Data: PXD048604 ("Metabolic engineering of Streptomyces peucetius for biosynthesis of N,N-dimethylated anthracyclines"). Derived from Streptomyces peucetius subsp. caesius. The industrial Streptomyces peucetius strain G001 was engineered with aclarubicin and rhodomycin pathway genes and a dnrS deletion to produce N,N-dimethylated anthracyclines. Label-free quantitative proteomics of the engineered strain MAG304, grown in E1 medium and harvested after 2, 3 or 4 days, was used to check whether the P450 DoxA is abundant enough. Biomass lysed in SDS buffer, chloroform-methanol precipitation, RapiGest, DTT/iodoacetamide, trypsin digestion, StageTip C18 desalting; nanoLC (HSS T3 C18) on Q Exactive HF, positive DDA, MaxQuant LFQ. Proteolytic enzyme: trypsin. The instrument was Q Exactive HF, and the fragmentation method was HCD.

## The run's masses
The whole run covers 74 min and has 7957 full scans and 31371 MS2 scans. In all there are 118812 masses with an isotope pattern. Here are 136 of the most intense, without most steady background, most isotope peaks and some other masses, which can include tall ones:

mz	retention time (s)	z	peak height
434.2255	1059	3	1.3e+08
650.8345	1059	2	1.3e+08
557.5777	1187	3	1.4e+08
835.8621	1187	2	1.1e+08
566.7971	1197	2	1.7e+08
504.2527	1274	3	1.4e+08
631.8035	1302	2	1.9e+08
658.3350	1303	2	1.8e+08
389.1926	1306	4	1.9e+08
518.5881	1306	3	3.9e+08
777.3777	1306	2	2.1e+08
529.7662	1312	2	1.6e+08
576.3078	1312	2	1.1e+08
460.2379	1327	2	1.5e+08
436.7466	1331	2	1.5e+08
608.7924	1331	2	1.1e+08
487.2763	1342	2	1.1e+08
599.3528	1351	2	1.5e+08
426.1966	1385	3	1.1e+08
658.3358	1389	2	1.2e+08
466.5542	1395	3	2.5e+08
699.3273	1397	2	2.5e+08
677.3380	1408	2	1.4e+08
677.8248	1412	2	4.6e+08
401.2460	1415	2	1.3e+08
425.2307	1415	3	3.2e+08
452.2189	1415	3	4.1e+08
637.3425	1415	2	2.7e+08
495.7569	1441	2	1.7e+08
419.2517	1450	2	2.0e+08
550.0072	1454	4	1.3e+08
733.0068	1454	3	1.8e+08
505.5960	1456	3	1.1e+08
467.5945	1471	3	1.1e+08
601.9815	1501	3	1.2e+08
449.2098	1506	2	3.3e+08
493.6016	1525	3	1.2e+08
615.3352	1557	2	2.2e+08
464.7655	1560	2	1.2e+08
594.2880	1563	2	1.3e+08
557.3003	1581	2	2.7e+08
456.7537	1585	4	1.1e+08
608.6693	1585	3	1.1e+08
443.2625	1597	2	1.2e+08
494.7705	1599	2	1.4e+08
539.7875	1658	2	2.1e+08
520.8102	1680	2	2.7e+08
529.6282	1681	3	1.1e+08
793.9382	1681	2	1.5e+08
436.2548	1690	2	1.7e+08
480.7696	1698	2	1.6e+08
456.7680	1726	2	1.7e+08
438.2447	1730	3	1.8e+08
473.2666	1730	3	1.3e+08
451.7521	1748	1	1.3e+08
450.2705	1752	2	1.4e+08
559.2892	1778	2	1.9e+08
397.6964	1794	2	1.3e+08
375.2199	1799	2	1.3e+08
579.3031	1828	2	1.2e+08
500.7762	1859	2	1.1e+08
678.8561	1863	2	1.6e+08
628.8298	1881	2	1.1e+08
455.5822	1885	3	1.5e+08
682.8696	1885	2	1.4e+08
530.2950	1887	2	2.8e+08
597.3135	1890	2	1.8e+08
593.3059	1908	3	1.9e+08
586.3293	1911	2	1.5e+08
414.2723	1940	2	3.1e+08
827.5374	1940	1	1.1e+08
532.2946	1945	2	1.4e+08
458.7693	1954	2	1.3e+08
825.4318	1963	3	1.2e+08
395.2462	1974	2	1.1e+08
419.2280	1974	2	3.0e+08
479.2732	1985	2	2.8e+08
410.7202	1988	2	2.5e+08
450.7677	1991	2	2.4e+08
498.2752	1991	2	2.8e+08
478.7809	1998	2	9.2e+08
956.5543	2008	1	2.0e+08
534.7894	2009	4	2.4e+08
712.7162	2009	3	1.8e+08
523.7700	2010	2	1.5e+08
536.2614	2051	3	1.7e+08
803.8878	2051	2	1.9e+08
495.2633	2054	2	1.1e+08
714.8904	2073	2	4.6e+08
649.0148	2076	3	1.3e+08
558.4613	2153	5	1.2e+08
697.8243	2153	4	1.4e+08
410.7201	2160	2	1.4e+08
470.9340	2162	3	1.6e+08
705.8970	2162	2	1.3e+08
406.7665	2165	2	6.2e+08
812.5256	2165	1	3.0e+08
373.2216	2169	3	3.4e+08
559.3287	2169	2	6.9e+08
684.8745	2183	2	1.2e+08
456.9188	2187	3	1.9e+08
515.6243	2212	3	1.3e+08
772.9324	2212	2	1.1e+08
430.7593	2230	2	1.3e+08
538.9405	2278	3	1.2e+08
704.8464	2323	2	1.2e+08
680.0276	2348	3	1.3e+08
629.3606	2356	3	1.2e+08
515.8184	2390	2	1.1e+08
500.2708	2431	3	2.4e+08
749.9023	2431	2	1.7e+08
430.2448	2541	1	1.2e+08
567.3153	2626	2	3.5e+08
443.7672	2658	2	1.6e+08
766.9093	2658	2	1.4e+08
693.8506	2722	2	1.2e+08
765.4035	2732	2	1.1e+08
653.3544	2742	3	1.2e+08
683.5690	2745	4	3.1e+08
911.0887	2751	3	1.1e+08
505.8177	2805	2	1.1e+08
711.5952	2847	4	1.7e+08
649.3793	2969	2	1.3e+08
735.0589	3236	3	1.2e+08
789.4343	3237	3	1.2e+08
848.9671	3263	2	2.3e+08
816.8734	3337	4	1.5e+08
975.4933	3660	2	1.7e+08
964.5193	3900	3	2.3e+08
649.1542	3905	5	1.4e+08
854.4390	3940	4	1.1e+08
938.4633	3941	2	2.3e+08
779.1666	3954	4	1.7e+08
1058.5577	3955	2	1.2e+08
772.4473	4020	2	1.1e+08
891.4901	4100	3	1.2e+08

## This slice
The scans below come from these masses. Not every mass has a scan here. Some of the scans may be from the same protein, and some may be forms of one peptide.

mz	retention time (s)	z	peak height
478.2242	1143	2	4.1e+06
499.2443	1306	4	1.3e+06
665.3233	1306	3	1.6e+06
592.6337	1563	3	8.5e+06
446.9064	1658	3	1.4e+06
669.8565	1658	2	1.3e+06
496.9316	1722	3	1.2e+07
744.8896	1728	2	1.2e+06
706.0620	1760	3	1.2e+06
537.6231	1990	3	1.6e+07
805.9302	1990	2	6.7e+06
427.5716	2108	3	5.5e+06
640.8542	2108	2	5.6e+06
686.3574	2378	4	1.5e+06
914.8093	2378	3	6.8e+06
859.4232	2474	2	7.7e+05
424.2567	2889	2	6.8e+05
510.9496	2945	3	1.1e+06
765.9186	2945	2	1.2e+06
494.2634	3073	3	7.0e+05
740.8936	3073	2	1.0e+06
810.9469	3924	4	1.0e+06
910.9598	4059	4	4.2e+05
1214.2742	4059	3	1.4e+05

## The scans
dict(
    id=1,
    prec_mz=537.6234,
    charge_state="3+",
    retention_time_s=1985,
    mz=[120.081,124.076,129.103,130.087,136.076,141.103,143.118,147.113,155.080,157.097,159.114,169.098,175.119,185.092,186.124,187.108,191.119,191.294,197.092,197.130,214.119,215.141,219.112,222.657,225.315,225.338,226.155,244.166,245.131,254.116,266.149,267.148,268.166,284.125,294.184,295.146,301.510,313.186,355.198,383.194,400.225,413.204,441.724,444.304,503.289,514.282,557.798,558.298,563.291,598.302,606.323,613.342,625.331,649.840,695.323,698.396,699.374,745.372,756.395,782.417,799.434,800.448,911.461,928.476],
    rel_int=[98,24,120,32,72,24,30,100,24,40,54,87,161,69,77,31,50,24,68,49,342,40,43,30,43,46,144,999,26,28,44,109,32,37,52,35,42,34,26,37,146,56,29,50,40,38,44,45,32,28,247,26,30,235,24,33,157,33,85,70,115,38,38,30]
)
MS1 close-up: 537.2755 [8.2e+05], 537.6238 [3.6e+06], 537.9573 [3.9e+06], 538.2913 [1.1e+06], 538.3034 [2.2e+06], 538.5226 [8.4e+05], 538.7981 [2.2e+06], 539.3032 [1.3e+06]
Candidates:
- VNVSPSVEPEELRR (confidence 0.99)
Marked peaks: 175.12 -> y1 | 186.12 -> a2 | 197.09 -> b2-17 | 214.12 -> b2 | 222.66 -> y3^2 | 313.19 -> b3 | 383.19 -> b4-17 | 413.20 -> int. PSVE | 444.30 -> y3 | 514.28 -> y8^2 | 557.80 -> y9^2 | 558.30 -> y9^2 iso1 | 606.32 -> y10^2 | 625.33 -> int. PEELR | 649.84 -> y11^2 | 699.37 -> y12^2 | 756.40 -> y13^2 | 782.42 -> y6-17 | 911.46 -> y7-17

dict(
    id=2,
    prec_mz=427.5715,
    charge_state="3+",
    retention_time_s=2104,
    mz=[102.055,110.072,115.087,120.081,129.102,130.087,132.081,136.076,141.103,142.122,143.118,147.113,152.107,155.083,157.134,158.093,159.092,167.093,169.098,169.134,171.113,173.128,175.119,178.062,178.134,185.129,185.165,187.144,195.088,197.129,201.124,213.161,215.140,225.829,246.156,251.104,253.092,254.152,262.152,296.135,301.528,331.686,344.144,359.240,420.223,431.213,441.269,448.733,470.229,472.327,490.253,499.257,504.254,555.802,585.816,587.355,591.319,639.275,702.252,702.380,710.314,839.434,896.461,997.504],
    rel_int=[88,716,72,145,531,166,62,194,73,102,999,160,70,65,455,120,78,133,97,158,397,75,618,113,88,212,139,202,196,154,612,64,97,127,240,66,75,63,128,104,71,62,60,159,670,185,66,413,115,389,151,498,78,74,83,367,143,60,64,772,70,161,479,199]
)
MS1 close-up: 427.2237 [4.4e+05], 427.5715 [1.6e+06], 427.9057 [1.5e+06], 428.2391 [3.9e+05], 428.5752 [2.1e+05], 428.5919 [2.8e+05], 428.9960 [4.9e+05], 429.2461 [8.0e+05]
Candidates:
- VALTGHDDILAR (confidence 0.99)
Marked peaks: 110.07 -> imm(H) | 143.12 -> a2 | 157.13 -> int. AL-28 | 158.09 -> y1-17 | 167.09 -> int. GH-28 | 171.11 -> b2 | 175.12 -> y1 | 185.13 -> int. AL | 187.14 -> int. LT-28 | 195.09 -> int. GH | 197.13 -> int. LT-18 | 215.14 -> int. LT | 246.16 -> y2 | 253.09 -> int. HD | 296.14 -> int. TGH | 344.14 -> int. DDI | 359.24 -> y3 | 420.22 -> y7^2 | 448.73 -> y8^2 | 472.33 -> y4 | 490.25 -> y9-18^2 | 499.26 -> y9^2 | 555.80 -> y10^2 | 587.36 -> y5 | 591.32 -> y11^2 | 702.38 -> y6 | 839.43 -> y7 | 896.46 -> y8 | 997.50 -> y9

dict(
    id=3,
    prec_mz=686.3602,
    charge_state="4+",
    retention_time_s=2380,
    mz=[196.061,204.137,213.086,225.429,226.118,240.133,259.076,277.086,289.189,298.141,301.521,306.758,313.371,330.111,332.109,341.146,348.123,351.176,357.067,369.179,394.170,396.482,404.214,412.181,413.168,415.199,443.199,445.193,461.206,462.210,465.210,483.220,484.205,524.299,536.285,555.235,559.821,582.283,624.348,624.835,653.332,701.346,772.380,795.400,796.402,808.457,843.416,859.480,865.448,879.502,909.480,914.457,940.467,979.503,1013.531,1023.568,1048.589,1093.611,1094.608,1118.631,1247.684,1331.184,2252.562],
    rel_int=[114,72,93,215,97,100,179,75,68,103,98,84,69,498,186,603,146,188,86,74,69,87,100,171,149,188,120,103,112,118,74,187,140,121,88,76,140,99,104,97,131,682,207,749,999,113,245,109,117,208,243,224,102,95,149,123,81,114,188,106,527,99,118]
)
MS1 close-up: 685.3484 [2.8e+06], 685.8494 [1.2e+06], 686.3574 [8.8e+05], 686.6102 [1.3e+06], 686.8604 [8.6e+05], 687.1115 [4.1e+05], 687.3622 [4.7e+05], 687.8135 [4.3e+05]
Candidates:
- LGVGVRPEAPAAEPGADAAVAAAPAEDAAK (confidence 0.90)
Marked peaks: 226.12 -> int. PGA | 240.13 -> int. APA | 289.19 -> y3 | 298.14 -> int. PEA | 341.15 -> int. PGAD | 351.18 -> y7^2 | 369.18 -> int. EAPA | 404.21 -> y4 | 412.18 -> int. PGADA | 413.17 -> int. PAED | 483.22 -> int. PGADAA | 484.21 -> int. PAEDA | 524.30 -> b11^2 | 559.82 -> b12^2 | 624.35 -> b13^2 | 701.35 -> y7 | 772.38 -> y8 | 808.46 -> b8 | 843.42 -> y9 | 865.45 -> b19^2 | 879.50 -> b9 | 914.46 -> y10 | 1013.53 -> y11 | 1118.63 -> b12 | 1247.68 -> b13

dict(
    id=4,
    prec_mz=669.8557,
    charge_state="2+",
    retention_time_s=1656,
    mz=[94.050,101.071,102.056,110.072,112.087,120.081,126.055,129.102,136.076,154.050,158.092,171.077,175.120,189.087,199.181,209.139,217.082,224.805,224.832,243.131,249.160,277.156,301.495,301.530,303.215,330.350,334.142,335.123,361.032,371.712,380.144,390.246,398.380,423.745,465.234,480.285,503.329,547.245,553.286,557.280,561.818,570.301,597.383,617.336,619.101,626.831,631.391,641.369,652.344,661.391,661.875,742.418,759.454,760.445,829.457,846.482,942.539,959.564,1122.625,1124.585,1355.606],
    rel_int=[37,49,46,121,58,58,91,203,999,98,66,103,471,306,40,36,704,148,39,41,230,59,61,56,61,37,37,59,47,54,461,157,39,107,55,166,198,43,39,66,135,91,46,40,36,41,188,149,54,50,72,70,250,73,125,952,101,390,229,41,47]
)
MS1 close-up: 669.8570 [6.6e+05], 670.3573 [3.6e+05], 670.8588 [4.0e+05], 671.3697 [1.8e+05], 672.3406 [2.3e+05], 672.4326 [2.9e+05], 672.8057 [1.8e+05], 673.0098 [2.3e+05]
Candidates:
- SEYLSQQLSKR (confidence 0.99)
Marked peaks: 101.07 -> imm(Q) | 102.06 -> imm(E) | 112.09 -> imm(R-17) | 136.08 -> imm(Y) | 158.09 -> y1-17 | 175.12 -> y1 | 189.09 -> a2 | 217.08 -> b2 | 249.16 -> int. YL-28 | 277.16 -> int. YL | 303.22 -> y2 | 371.71 -> y6-17^2 | 380.14 -> b3 | 390.25 -> y3 | 423.75 -> y7^2 | 480.29 -> y8^2 | 503.33 -> y4 | 561.82 -> y9^2 | 617.34 -> y10-18^2 | 631.39 -> y5 | 742.42 -> y6-17 | 759.45 -> y6 | 829.46 -> y7-17 | 846.48 -> y7 | 942.54 -> y8-17 | 959.56 -> y8 | 1122.63 -> y9

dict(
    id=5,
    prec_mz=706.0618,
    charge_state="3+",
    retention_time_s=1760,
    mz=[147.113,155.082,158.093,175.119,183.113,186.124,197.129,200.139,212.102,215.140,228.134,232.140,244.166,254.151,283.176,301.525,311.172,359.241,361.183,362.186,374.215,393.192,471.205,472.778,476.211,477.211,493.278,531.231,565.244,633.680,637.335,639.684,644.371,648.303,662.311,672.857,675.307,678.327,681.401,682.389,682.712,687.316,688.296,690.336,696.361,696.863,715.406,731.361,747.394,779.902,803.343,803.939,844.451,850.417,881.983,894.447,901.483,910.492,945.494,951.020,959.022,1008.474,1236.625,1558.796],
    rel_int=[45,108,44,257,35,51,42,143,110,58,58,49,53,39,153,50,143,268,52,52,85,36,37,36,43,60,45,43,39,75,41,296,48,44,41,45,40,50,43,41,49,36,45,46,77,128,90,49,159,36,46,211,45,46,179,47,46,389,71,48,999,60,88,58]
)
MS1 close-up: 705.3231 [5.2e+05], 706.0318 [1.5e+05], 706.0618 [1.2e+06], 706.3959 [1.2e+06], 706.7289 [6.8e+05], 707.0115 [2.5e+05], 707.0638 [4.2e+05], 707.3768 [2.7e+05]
Candidates:
- AKPGGVLTRPGHTEAAVDLAR (confidence 0.99)
Marked peaks: 155.08 -> int. PG | 158.09 -> y1-17 | 175.12 -> y1 | 183.11 -> b2-17 | 197.13 -> int. LT-18 | 200.14 -> b2 | 212.10 -> int. PGG | 215.14 -> int. LT | 283.18 -> int. KPG | 311.17 -> int. PGGV | 359.24 -> y3 | 493.28 -> b6-17 | 639.68 -> y19^3 | 644.37 -> y6 | 696.86 -> y13^2 | 715.41 -> y7 | 747.39 -> y14^2 | 803.94 -> y15^2 | 844.45 -> y8 | 881.98 -> y17^2 | 901.48 -> y18-18^2 | 910.49 -> y18^2 | 945.49 -> y9 | 959.02 -> y19^2 | 1236.63 -> y12

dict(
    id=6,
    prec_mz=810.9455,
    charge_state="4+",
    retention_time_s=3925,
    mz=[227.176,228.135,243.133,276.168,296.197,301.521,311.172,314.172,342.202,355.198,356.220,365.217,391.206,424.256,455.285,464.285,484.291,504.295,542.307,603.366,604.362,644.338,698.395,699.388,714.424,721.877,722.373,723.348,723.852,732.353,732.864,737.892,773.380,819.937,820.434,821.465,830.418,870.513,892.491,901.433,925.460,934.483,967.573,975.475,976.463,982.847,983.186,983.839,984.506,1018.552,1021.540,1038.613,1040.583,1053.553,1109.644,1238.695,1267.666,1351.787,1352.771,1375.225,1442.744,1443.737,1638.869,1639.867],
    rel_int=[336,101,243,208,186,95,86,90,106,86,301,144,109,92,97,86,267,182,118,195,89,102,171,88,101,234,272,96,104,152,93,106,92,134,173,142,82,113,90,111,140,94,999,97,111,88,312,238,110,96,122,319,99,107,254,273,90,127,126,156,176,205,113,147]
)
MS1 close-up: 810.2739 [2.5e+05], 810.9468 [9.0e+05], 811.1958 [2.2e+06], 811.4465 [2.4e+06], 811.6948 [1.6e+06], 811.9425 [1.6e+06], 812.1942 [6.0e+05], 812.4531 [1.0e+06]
Candidates: unknown

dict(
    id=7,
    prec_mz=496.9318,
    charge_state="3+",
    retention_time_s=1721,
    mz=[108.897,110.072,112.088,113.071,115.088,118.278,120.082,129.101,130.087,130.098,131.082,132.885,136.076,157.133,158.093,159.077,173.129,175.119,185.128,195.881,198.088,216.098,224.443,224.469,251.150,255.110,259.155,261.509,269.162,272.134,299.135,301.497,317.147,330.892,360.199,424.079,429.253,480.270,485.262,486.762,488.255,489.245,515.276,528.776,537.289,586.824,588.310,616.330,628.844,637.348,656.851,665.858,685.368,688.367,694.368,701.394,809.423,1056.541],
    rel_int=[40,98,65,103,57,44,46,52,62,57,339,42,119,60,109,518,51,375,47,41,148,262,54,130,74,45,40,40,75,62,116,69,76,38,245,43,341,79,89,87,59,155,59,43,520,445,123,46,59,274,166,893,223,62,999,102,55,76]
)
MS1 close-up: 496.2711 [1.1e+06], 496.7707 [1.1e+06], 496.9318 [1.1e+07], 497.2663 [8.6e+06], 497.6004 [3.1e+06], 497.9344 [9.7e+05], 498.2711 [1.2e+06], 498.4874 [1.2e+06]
Candidates:
- TGGTVTDRLVEANR (confidence 0.99)
Marked peaks: 112.09 -> imm(R-17) | 131.08 -> a2 | 158.09 -> y1-17 | 159.08 -> b2 | 175.12 -> y1 | 198.09 -> b3-18 | 216.10 -> b3 | 272.13 -> y2-17 | 299.14 -> b4-18 | 317.15 -> b4 | 360.20 -> y3 | 429.25 -> y7^2 | 486.76 -> y8^2 | 489.25 -> y4 | 528.78 -> y9-17^2 | 537.29 -> y9^2 | 586.82 -> y10^2 | 588.31 -> y5 | 637.35 -> y11^2 | 656.85 -> y12-18^2 | 665.86 -> y12^2 | 685.37 -> y13-18^2 | 694.37 -> y13^2 | 701.39 -> y6 | 1056.54 -> y9-17

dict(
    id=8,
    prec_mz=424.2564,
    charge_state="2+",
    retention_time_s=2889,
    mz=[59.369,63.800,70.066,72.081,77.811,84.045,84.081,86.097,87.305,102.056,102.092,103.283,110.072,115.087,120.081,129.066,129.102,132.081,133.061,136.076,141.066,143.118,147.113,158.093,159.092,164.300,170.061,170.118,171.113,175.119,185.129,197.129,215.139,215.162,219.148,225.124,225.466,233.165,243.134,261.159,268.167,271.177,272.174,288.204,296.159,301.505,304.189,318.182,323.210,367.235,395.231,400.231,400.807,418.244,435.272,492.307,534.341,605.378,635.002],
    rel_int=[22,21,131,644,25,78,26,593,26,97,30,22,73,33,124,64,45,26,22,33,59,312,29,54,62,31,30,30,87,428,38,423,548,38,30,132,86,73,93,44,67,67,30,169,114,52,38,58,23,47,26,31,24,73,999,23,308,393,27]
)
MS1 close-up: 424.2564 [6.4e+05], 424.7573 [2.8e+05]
Candidates:
- ELAVFLR (confidence 0.99)
Marked peaks: 72.08 -> imm(V) | 84.05 -> imm(E-18) | 86.10 -> imm(L/I) | 102.06 -> a1 | 120.08 -> imm(F) | 143.12 -> int. AV-28 | 158.09 -> y1-17 | 171.11 -> int. AV | 175.12 -> y1 | 185.13 -> int. LA | 215.14 -> a2 | 225.12 -> b2-18 | 233.17 -> int. FL-28 | 243.13 -> b2 | 261.16 -> int. FL | 271.18 -> y2-17 | 288.20 -> y2 | 296.16 -> b3-18 | 318.18 -> int. AVF | 395.23 -> b4-18 | 418.24 -> y3-17 | 435.27 -> y3 | 534.34 -> y4 | 605.38 -> y5

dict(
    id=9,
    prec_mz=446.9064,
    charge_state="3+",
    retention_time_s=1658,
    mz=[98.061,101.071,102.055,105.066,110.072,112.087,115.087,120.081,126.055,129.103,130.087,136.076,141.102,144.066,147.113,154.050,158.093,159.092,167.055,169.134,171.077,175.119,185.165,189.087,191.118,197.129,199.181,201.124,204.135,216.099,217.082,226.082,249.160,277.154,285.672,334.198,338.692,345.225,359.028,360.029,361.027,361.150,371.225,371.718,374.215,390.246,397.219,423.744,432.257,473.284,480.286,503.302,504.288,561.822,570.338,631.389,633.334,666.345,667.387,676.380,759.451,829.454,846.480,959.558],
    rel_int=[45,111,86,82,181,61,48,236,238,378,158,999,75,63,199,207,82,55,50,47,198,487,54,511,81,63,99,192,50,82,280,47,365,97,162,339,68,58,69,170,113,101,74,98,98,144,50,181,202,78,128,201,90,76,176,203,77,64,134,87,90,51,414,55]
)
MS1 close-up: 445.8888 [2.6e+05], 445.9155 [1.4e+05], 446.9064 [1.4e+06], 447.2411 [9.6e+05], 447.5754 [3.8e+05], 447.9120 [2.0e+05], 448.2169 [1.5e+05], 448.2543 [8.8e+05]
Same neutral mass as scan 4, at another charge and at about the same time. Recurring here: scan 4's y3, y5, y6, y7, y7^2, y8, y8^2 and y9^2.
Candidates:
- SEYLSQQLSKR (confidence 0.99)
Marked peaks: 101.07 -> imm(Q) | 102.06 -> imm(E) | 112.09 -> imm(R-17) | 136.08 -> imm(Y) | 158.09 -> y1-17 | 175.12 -> y1 | 189.09 -> a2 | 217.08 -> b2 | 371.23 -> y6-18^2 | 371.72 -> y6-17^2 | 390.25 -> y3 | 423.74 -> y7^2 | 480.29 -> y8^2 | 561.82 -> y9^2 | 631.39 -> y5 | 759.45 -> y6 | 829.45 -> y7-17 | 846.48 -> y7 | 959.56 -> y8

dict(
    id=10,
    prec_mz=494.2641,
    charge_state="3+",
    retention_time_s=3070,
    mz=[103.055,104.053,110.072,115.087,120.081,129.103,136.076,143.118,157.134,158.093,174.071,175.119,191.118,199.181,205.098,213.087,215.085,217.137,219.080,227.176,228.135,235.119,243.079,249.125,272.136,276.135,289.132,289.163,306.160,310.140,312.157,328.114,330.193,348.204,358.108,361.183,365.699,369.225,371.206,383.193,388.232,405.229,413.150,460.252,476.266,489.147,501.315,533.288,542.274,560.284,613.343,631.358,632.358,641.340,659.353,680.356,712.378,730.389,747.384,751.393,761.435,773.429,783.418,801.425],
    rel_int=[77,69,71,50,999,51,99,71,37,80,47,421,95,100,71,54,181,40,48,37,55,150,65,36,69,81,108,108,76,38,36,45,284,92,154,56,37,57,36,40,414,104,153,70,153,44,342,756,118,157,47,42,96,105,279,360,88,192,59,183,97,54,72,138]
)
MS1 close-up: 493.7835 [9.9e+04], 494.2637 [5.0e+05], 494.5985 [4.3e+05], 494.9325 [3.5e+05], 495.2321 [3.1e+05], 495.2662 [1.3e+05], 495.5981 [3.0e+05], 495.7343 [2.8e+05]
Candidates:
- HPLPDVAAFGAVMR (confidence 0.99)
Marked peaks: 104.05 -> imm(M) | 110.07 -> imm(H) | 120.08 -> imm(F) | 158.09 -> y1-17 | 175.12 -> y1 | 205.10 -> int. FG | 213.09 -> int. PD | 228.14 -> int. GAV | 235.12 -> b2 | 276.14 -> int. AFG | 289.13 -> y2-17 | 306.16 -> y2 | 312.16 -> int. PDV | 330.19 -> b3-18 | 348.20 -> b3 | 365.70 -> b7^2 | 383.19 -> int. PDVA | 405.23 -> y3 | 476.27 -> y4 | 533.29 -> y5 | 542.27 -> b5-18 | 560.28 -> b5 | 631.36 -> a6 | 641.34 -> b6-18 | 659.35 -> b6 | 680.36 -> y6 | 712.38 -> b7-18 | 730.39 -> b7 | 751.39 -> y7 | 773.43 -> a8 | 783.42 -> b8-18 | 801.43 -> b8

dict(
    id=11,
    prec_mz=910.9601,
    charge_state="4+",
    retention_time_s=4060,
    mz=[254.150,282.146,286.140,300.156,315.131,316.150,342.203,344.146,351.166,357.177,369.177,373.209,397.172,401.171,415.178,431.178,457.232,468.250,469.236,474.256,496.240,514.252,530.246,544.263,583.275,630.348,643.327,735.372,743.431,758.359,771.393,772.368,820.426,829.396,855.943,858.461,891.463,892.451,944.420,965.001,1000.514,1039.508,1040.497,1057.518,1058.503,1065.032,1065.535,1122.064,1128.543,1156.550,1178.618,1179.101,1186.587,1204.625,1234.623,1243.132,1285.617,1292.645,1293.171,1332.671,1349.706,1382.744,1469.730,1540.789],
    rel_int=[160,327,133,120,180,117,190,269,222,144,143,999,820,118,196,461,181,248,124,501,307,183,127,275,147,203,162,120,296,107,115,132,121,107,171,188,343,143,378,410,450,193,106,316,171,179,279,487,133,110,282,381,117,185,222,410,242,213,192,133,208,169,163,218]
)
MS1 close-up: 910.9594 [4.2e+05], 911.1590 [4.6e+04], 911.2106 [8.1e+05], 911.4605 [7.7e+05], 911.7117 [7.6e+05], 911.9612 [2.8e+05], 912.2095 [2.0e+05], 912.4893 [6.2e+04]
Candidates:
- EGLDVSDLDLVEINEAFAAVAHQSMKDLGVTPEK (confidence 0.99)
Marked peaks: 282.15 -> b3-18 | 286.14 -> int. GLD | 300.16 -> b3 | 315.13 -> int. NEA | 316.15 -> int. SDL | 342.20 -> int. LDL | 344.15 -> int. DLD | 357.18 -> int. EIN | 373.21 -> y3 | 397.17 -> b4-18 | 415.18 -> b4 | 431.18 -> int. SDLD | 457.23 -> y4-17 | 474.26 -> y4 | 496.24 -> b5-18 | 514.25 -> b5 | 583.28 -> b6-18 | 630.35 -> y6 | 735.37 -> y13^2 | 743.43 -> y7 | 820.43 -> y15^2 | 829.40 -> b8 | 855.94 -> y16^2 | 858.46 -> y8 | 891.46 -> y17^2 | 944.42 -> b9 | 965.00 -> y18^2 | 1000.51 -> y19^2 | 1039.51 -> b10-18 | 1057.52 -> b10 | 1065.03 -> y20^2 | 1065.54 -> y20^2 iso1 | 1122.06 -> y21^2 | 1178.62 -> y22^2 | 1204.63 -> y11 | 1234.62 -> y23-17^2 | 1243.13 -> y23^2 | 1285.62 -> b12 | 1292.65 -> y24^2 | 1332.67 -> y12 | 1469.73 -> y13 | 1540.79 -> y14

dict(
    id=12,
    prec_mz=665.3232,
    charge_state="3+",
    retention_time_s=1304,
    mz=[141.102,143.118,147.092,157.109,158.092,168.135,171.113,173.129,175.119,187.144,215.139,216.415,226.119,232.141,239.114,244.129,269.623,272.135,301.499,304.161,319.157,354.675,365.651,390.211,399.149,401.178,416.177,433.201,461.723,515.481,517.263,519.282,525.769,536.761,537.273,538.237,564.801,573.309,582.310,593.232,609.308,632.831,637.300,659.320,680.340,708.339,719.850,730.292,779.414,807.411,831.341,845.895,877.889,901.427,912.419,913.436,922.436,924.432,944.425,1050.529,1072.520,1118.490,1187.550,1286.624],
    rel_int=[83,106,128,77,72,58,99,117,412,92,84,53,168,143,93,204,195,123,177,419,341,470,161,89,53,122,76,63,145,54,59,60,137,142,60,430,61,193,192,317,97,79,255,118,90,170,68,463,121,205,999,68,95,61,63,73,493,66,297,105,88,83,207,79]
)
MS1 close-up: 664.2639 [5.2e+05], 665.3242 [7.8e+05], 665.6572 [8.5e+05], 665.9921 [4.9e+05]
Candidates:
- RDEHVAVDKITHC(+57.02)EER (confidence 0.99)
Marked peaks: 143.12 -> int. VA-28 | 157.11 -> y1-18 | 158.09 -> y1-17 | 171.11 -> int. VA | 175.12 -> y1 | 187.14 -> int. IT-28 | 215.14 -> int. IT | 239.11 -> int. TH | 244.13 -> int. DK | 269.62 -> b4^2 | 272.14 -> b2 | 304.16 -> y2 | 319.16 -> b5^2 | 354.68 -> b6^2 | 365.65 -> y5^2 | 401.18 -> b3 | 416.18 -> y6^2 | 433.20 -> y3 | 461.72 -> b8^2 | 517.26 -> b9-17^2 | 525.77 -> b9^2 | 536.76 -> y8^2 | 538.24 -> b4 | 573.31 -> b10-18^2 | 582.31 -> b10^2 | 593.23 -> y4 | 609.31 -> a5 | 632.83 -> b11^2 | 637.30 -> b5 | 659.32 -> prec-18^3 | 708.34 -> b6 | 719.85 -> y12-18^2 | 730.29 -> y5 | 779.41 -> a7 | 807.41 -> b7 | 831.34 -> y6 | 845.90 -> b14^2 | 901.43 -> b15-18^2 | 922.44 -> b8 | 944.43 -> y7 | 1050.53 -> b9 | 1072.52 -> y8 | 1187.55 -> y9 | 1286.62 -> y10

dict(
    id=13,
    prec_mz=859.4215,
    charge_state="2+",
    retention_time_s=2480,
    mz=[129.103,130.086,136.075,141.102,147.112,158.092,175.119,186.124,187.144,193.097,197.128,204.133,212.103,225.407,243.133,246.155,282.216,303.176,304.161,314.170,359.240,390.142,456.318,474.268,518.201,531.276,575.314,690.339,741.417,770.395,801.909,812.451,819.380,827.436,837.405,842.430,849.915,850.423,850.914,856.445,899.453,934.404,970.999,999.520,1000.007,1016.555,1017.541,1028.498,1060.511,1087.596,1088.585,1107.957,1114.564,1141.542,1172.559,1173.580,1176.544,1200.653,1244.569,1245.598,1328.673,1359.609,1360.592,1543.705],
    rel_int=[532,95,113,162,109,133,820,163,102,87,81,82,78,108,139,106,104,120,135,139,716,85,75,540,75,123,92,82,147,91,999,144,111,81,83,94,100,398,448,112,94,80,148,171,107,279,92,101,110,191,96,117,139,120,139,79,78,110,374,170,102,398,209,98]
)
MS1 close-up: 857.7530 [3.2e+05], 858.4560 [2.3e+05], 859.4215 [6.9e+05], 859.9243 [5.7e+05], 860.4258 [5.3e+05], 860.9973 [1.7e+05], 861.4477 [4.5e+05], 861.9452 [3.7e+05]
Candidates:
- DSIGGVVRDETDDLAR (confidence 0.99)
Marked peaks: 158.09 -> y1-17 | 175.12 -> y1 | 246.16 -> y2 | 359.24 -> y3 | 474.27 -> y4 | 690.34 -> y6 | 801.91 -> y15^2 | 819.38 -> y7 | 850.42 -> prec-18^2 | 850.91 -> prec-17^2 | 899.45 -> b9 | 934.40 -> y8 | 1028.50 -> b10 | 1172.56 -> y10-17 | 1244.57 -> b12 | 1359.61 -> b13 | 1543.71 -> b15

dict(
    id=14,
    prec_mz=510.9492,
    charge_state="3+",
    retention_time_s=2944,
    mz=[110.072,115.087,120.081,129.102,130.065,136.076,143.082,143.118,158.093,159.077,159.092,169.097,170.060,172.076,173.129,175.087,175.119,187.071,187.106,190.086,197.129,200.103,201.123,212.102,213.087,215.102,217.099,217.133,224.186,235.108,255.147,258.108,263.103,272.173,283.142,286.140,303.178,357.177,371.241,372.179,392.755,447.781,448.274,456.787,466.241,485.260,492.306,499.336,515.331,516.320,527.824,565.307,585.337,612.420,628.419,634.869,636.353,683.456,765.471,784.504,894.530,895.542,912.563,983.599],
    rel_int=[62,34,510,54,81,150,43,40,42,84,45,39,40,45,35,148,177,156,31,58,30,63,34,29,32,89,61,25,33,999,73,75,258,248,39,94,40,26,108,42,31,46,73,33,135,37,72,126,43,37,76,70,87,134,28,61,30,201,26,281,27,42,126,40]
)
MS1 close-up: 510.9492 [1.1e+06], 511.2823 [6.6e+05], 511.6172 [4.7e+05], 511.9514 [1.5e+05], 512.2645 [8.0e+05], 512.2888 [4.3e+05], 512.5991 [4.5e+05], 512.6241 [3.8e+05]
Candidates:
- DFVDAAQTALKVPR (confidence 0.99)
Marked peaks: 115.09 -> int. AA-28 | 120.08 -> imm(F) | 143.08 -> int. AA | 158.09 -> y1-17 | 159.08 -> int. DA-28 | 175.12 -> y1 | 187.07 -> int. DA | 187.11 -> int. VD-28 | 197.13 -> int. VP | 200.10 -> int. AQ | 215.10 -> int. VD | 235.11 -> a2 | 255.15 -> y2-17 | 258.11 -> int. DAA | 263.10 -> b2 | 272.17 -> y2 | 286.14 -> int. VDA | 357.18 -> int. VDAA | 371.24 -> y3 | 392.76 -> y7^2 | 447.78 -> y8-18^2 | 448.27 -> y8-17^2 | 456.79 -> y8^2 | 492.31 -> y9^2 | 499.34 -> y4 | 527.82 -> y10^2 | 585.34 -> y11^2 | 612.42 -> y5 | 634.87 -> y12^2 | 683.46 -> y6 | 784.50 -> y7 | 895.54 -> y8-17 | 912.56 -> y8 | 983.60 -> y9

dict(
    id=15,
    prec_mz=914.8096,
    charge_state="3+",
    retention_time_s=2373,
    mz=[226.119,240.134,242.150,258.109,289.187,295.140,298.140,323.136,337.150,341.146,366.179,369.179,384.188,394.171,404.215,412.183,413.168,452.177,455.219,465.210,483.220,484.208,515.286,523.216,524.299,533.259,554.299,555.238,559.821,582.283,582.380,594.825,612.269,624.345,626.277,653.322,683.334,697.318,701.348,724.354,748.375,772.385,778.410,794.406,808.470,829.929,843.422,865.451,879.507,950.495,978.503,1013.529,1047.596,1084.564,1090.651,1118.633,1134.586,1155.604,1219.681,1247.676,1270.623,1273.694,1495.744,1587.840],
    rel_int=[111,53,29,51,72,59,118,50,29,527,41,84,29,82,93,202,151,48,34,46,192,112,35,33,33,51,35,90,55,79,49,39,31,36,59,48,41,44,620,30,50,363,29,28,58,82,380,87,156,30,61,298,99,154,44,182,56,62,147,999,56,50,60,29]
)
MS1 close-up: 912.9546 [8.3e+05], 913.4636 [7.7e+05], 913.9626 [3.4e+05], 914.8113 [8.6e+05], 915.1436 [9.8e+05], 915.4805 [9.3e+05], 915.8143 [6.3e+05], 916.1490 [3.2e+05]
The same neutral mass as scan 3, at another charge and at about the same time. Shared peaks include that scan's b13^2, b19^2, y3, y4, y7, y8, y9 and y11.
Candidates:
- LGVGVRPEAPAAEPGADAAVAAAPAEDAAK (confidence 0.99)
Marked peaks: 226.12 -> int. PGA | 240.13 -> int. APA | 242.15 -> int. AAV | 258.11 -> int. ADA | 289.19 -> y3 | 298.14 -> int. PEA | 341.15 -> int. PGAD | 369.18 -> int. EAPA | 404.22 -> y4 | 412.18 -> int. PGADA | 413.17 -> int. PAED | 483.22 -> int. PGADAA | 484.21 -> int. PAEDA | 524.30 -> b11^2 | 533.26 -> y5 | 555.24 -> int. PAEDAA | 559.82 -> b12^2 | 624.35 -> b13^2 | 683.33 -> y7-18 | 701.35 -> y7 | 748.38 -> y17^2 | 772.39 -> y8 | 794.41 -> b17^2 | 808.47 -> b8 | 829.93 -> b18^2 | 843.42 -> y9 | 865.45 -> b19^2 | 879.51 -> b9 | 950.50 -> b21^2 | 1013.53 -> y11 | 1047.60 -> b11 | 1084.56 -> y12 | 1118.63 -> b12 | 1155.60 -> y13 | 1219.68 -> a13 | 1247.68 -> b13 | 1270.62 -> y14 | 1495.74 -> y17

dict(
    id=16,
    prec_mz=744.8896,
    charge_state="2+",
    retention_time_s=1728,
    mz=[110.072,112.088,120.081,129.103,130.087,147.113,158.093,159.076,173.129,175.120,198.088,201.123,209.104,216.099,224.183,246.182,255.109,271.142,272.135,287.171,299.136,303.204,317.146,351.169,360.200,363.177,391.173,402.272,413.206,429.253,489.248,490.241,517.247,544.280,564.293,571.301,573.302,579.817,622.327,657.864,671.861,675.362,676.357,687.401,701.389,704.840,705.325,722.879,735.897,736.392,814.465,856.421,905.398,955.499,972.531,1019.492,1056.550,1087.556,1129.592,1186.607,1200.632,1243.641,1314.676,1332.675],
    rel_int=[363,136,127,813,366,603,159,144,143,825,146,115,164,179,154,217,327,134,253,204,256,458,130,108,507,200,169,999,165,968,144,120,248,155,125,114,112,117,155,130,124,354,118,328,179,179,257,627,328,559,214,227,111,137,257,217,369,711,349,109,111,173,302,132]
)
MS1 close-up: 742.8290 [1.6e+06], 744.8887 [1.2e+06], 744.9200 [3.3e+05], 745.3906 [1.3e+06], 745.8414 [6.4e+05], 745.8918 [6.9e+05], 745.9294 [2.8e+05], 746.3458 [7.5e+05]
The same neutral mass as scan 7, in a different charge state and at about the same time. Shared peaks include that scan's b2, b3, b4, y1, y3, y4, y6 and y7^2.
Candidates:
- TGGTVTDRLVEANR (confidence 0.90)
Marked peaks: 112.09 -> imm(R-17) | 158.09 -> y1-17 | 159.08 -> b2 | 175.12 -> y1 | 198.09 -> b3-18 | 216.10 -> b3 | 272.14 -> y2-17 | 299.14 -> b4-18 | 317.15 -> b4 | 360.20 -> y3 | 429.25 -> y7^2 | 489.25 -> y4 | 701.39 -> y6 | 735.90 -> prec-18^2 | 736.39 -> prec-17^2 | 955.50 -> y8-17 | 972.53 -> y8 | 1056.55 -> y9-17 | 1129.59 -> b11 | 1200.63 -> b12 | 1314.68 -> b13

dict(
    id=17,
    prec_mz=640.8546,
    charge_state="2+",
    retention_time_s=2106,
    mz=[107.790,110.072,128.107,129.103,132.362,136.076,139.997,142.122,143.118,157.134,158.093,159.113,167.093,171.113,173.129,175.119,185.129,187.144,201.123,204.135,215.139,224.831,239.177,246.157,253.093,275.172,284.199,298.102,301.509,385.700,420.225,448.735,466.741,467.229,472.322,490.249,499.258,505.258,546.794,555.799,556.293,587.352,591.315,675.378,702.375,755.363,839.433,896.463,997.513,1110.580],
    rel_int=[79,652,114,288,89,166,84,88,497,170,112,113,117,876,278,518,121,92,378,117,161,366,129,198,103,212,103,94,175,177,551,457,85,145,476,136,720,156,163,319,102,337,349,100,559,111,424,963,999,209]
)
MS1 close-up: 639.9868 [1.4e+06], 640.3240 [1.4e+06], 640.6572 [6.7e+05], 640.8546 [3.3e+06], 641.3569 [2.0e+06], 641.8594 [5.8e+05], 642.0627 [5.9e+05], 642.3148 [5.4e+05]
Same neutral mass as scan 2, in a different charge state and at about the same time. Shared peaks include that scan's y7, y7^2, y8, y8^2, y9, y9^2, y10^2 and y11^2.
Candidates:
- VALTGHDDILAR (confidence 0.99)
Marked peaks: 110.07 -> imm(H) | 143.12 -> a2 | 157.13 -> int. AL-28 | 158.09 -> y1-17 | 171.11 -> b2 | 175.12 -> y1 | 185.13 -> int. AL | 187.14 -> int. LT-28 | 215.14 -> int. LT | 246.16 -> y2 | 253.09 -> int. HD | 284.20 -> b3 | 420.23 -> y7^2 | 448.74 -> y8^2 | 472.32 -> y4 | 490.25 -> y9-18^2 | 499.26 -> y9^2 | 546.79 -> y10-18^2 | 555.80 -> y10^2 | 587.35 -> y5 | 591.32 -> y11^2 | 702.38 -> y6 | 839.43 -> y7 | 896.46 -> y8 | 997.51 -> y9 | 1110.58 -> y10

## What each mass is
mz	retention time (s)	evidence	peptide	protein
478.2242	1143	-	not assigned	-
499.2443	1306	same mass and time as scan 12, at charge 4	RDEHVAVDKITHC(+57.02)EER	-
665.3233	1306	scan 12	RDEHVAVDKITHC(+57.02)EER	-
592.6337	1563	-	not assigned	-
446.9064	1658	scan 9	SEYLSQQLSKR	-
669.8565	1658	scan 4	SEYLSQQLSKR	-
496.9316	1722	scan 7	TGGTVTDRLVEANR	carbonic anhydrase (A0ABY6I4G2)
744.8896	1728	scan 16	TGGTVTDRLVEANR	carbonic anhydrase (A0ABY6I4G2)
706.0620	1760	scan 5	AKPGGVLTRPGHTEAAVDLAR	-
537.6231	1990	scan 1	VNVSPSVEPEELRR	-
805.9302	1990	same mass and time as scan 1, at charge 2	VNVSPSVEPEELRR	-
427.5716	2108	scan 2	VALTGHDDILAR	-
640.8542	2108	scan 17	VALTGHDDILAR	-
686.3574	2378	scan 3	LGVGVRPEAPAAEPGADAAVAAAPAEDAAK	-
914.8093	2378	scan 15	LGVGVRPEAPAAEPGADAAVAAAPAEDAAK	-
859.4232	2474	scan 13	DSIGGVVRDETDDLAR	-
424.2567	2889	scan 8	ELAVFLR	-
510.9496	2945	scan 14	DFVDAAQTALKVPR	-
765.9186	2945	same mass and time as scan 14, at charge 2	DFVDAAQTALKVPR	-
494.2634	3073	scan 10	HPLPDVAAFGAVMR	-
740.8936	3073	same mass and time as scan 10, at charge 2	HPLPDVAAFGAVMR	-
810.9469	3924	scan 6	not assigned	-
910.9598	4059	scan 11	EGLDVSDLDLVEINEAFAAVAHQSMKDLGVTPEK	-
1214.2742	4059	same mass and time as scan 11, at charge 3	EGLDVSDLDLVEINEAFAAVAHQSMKDLGVTPEK	-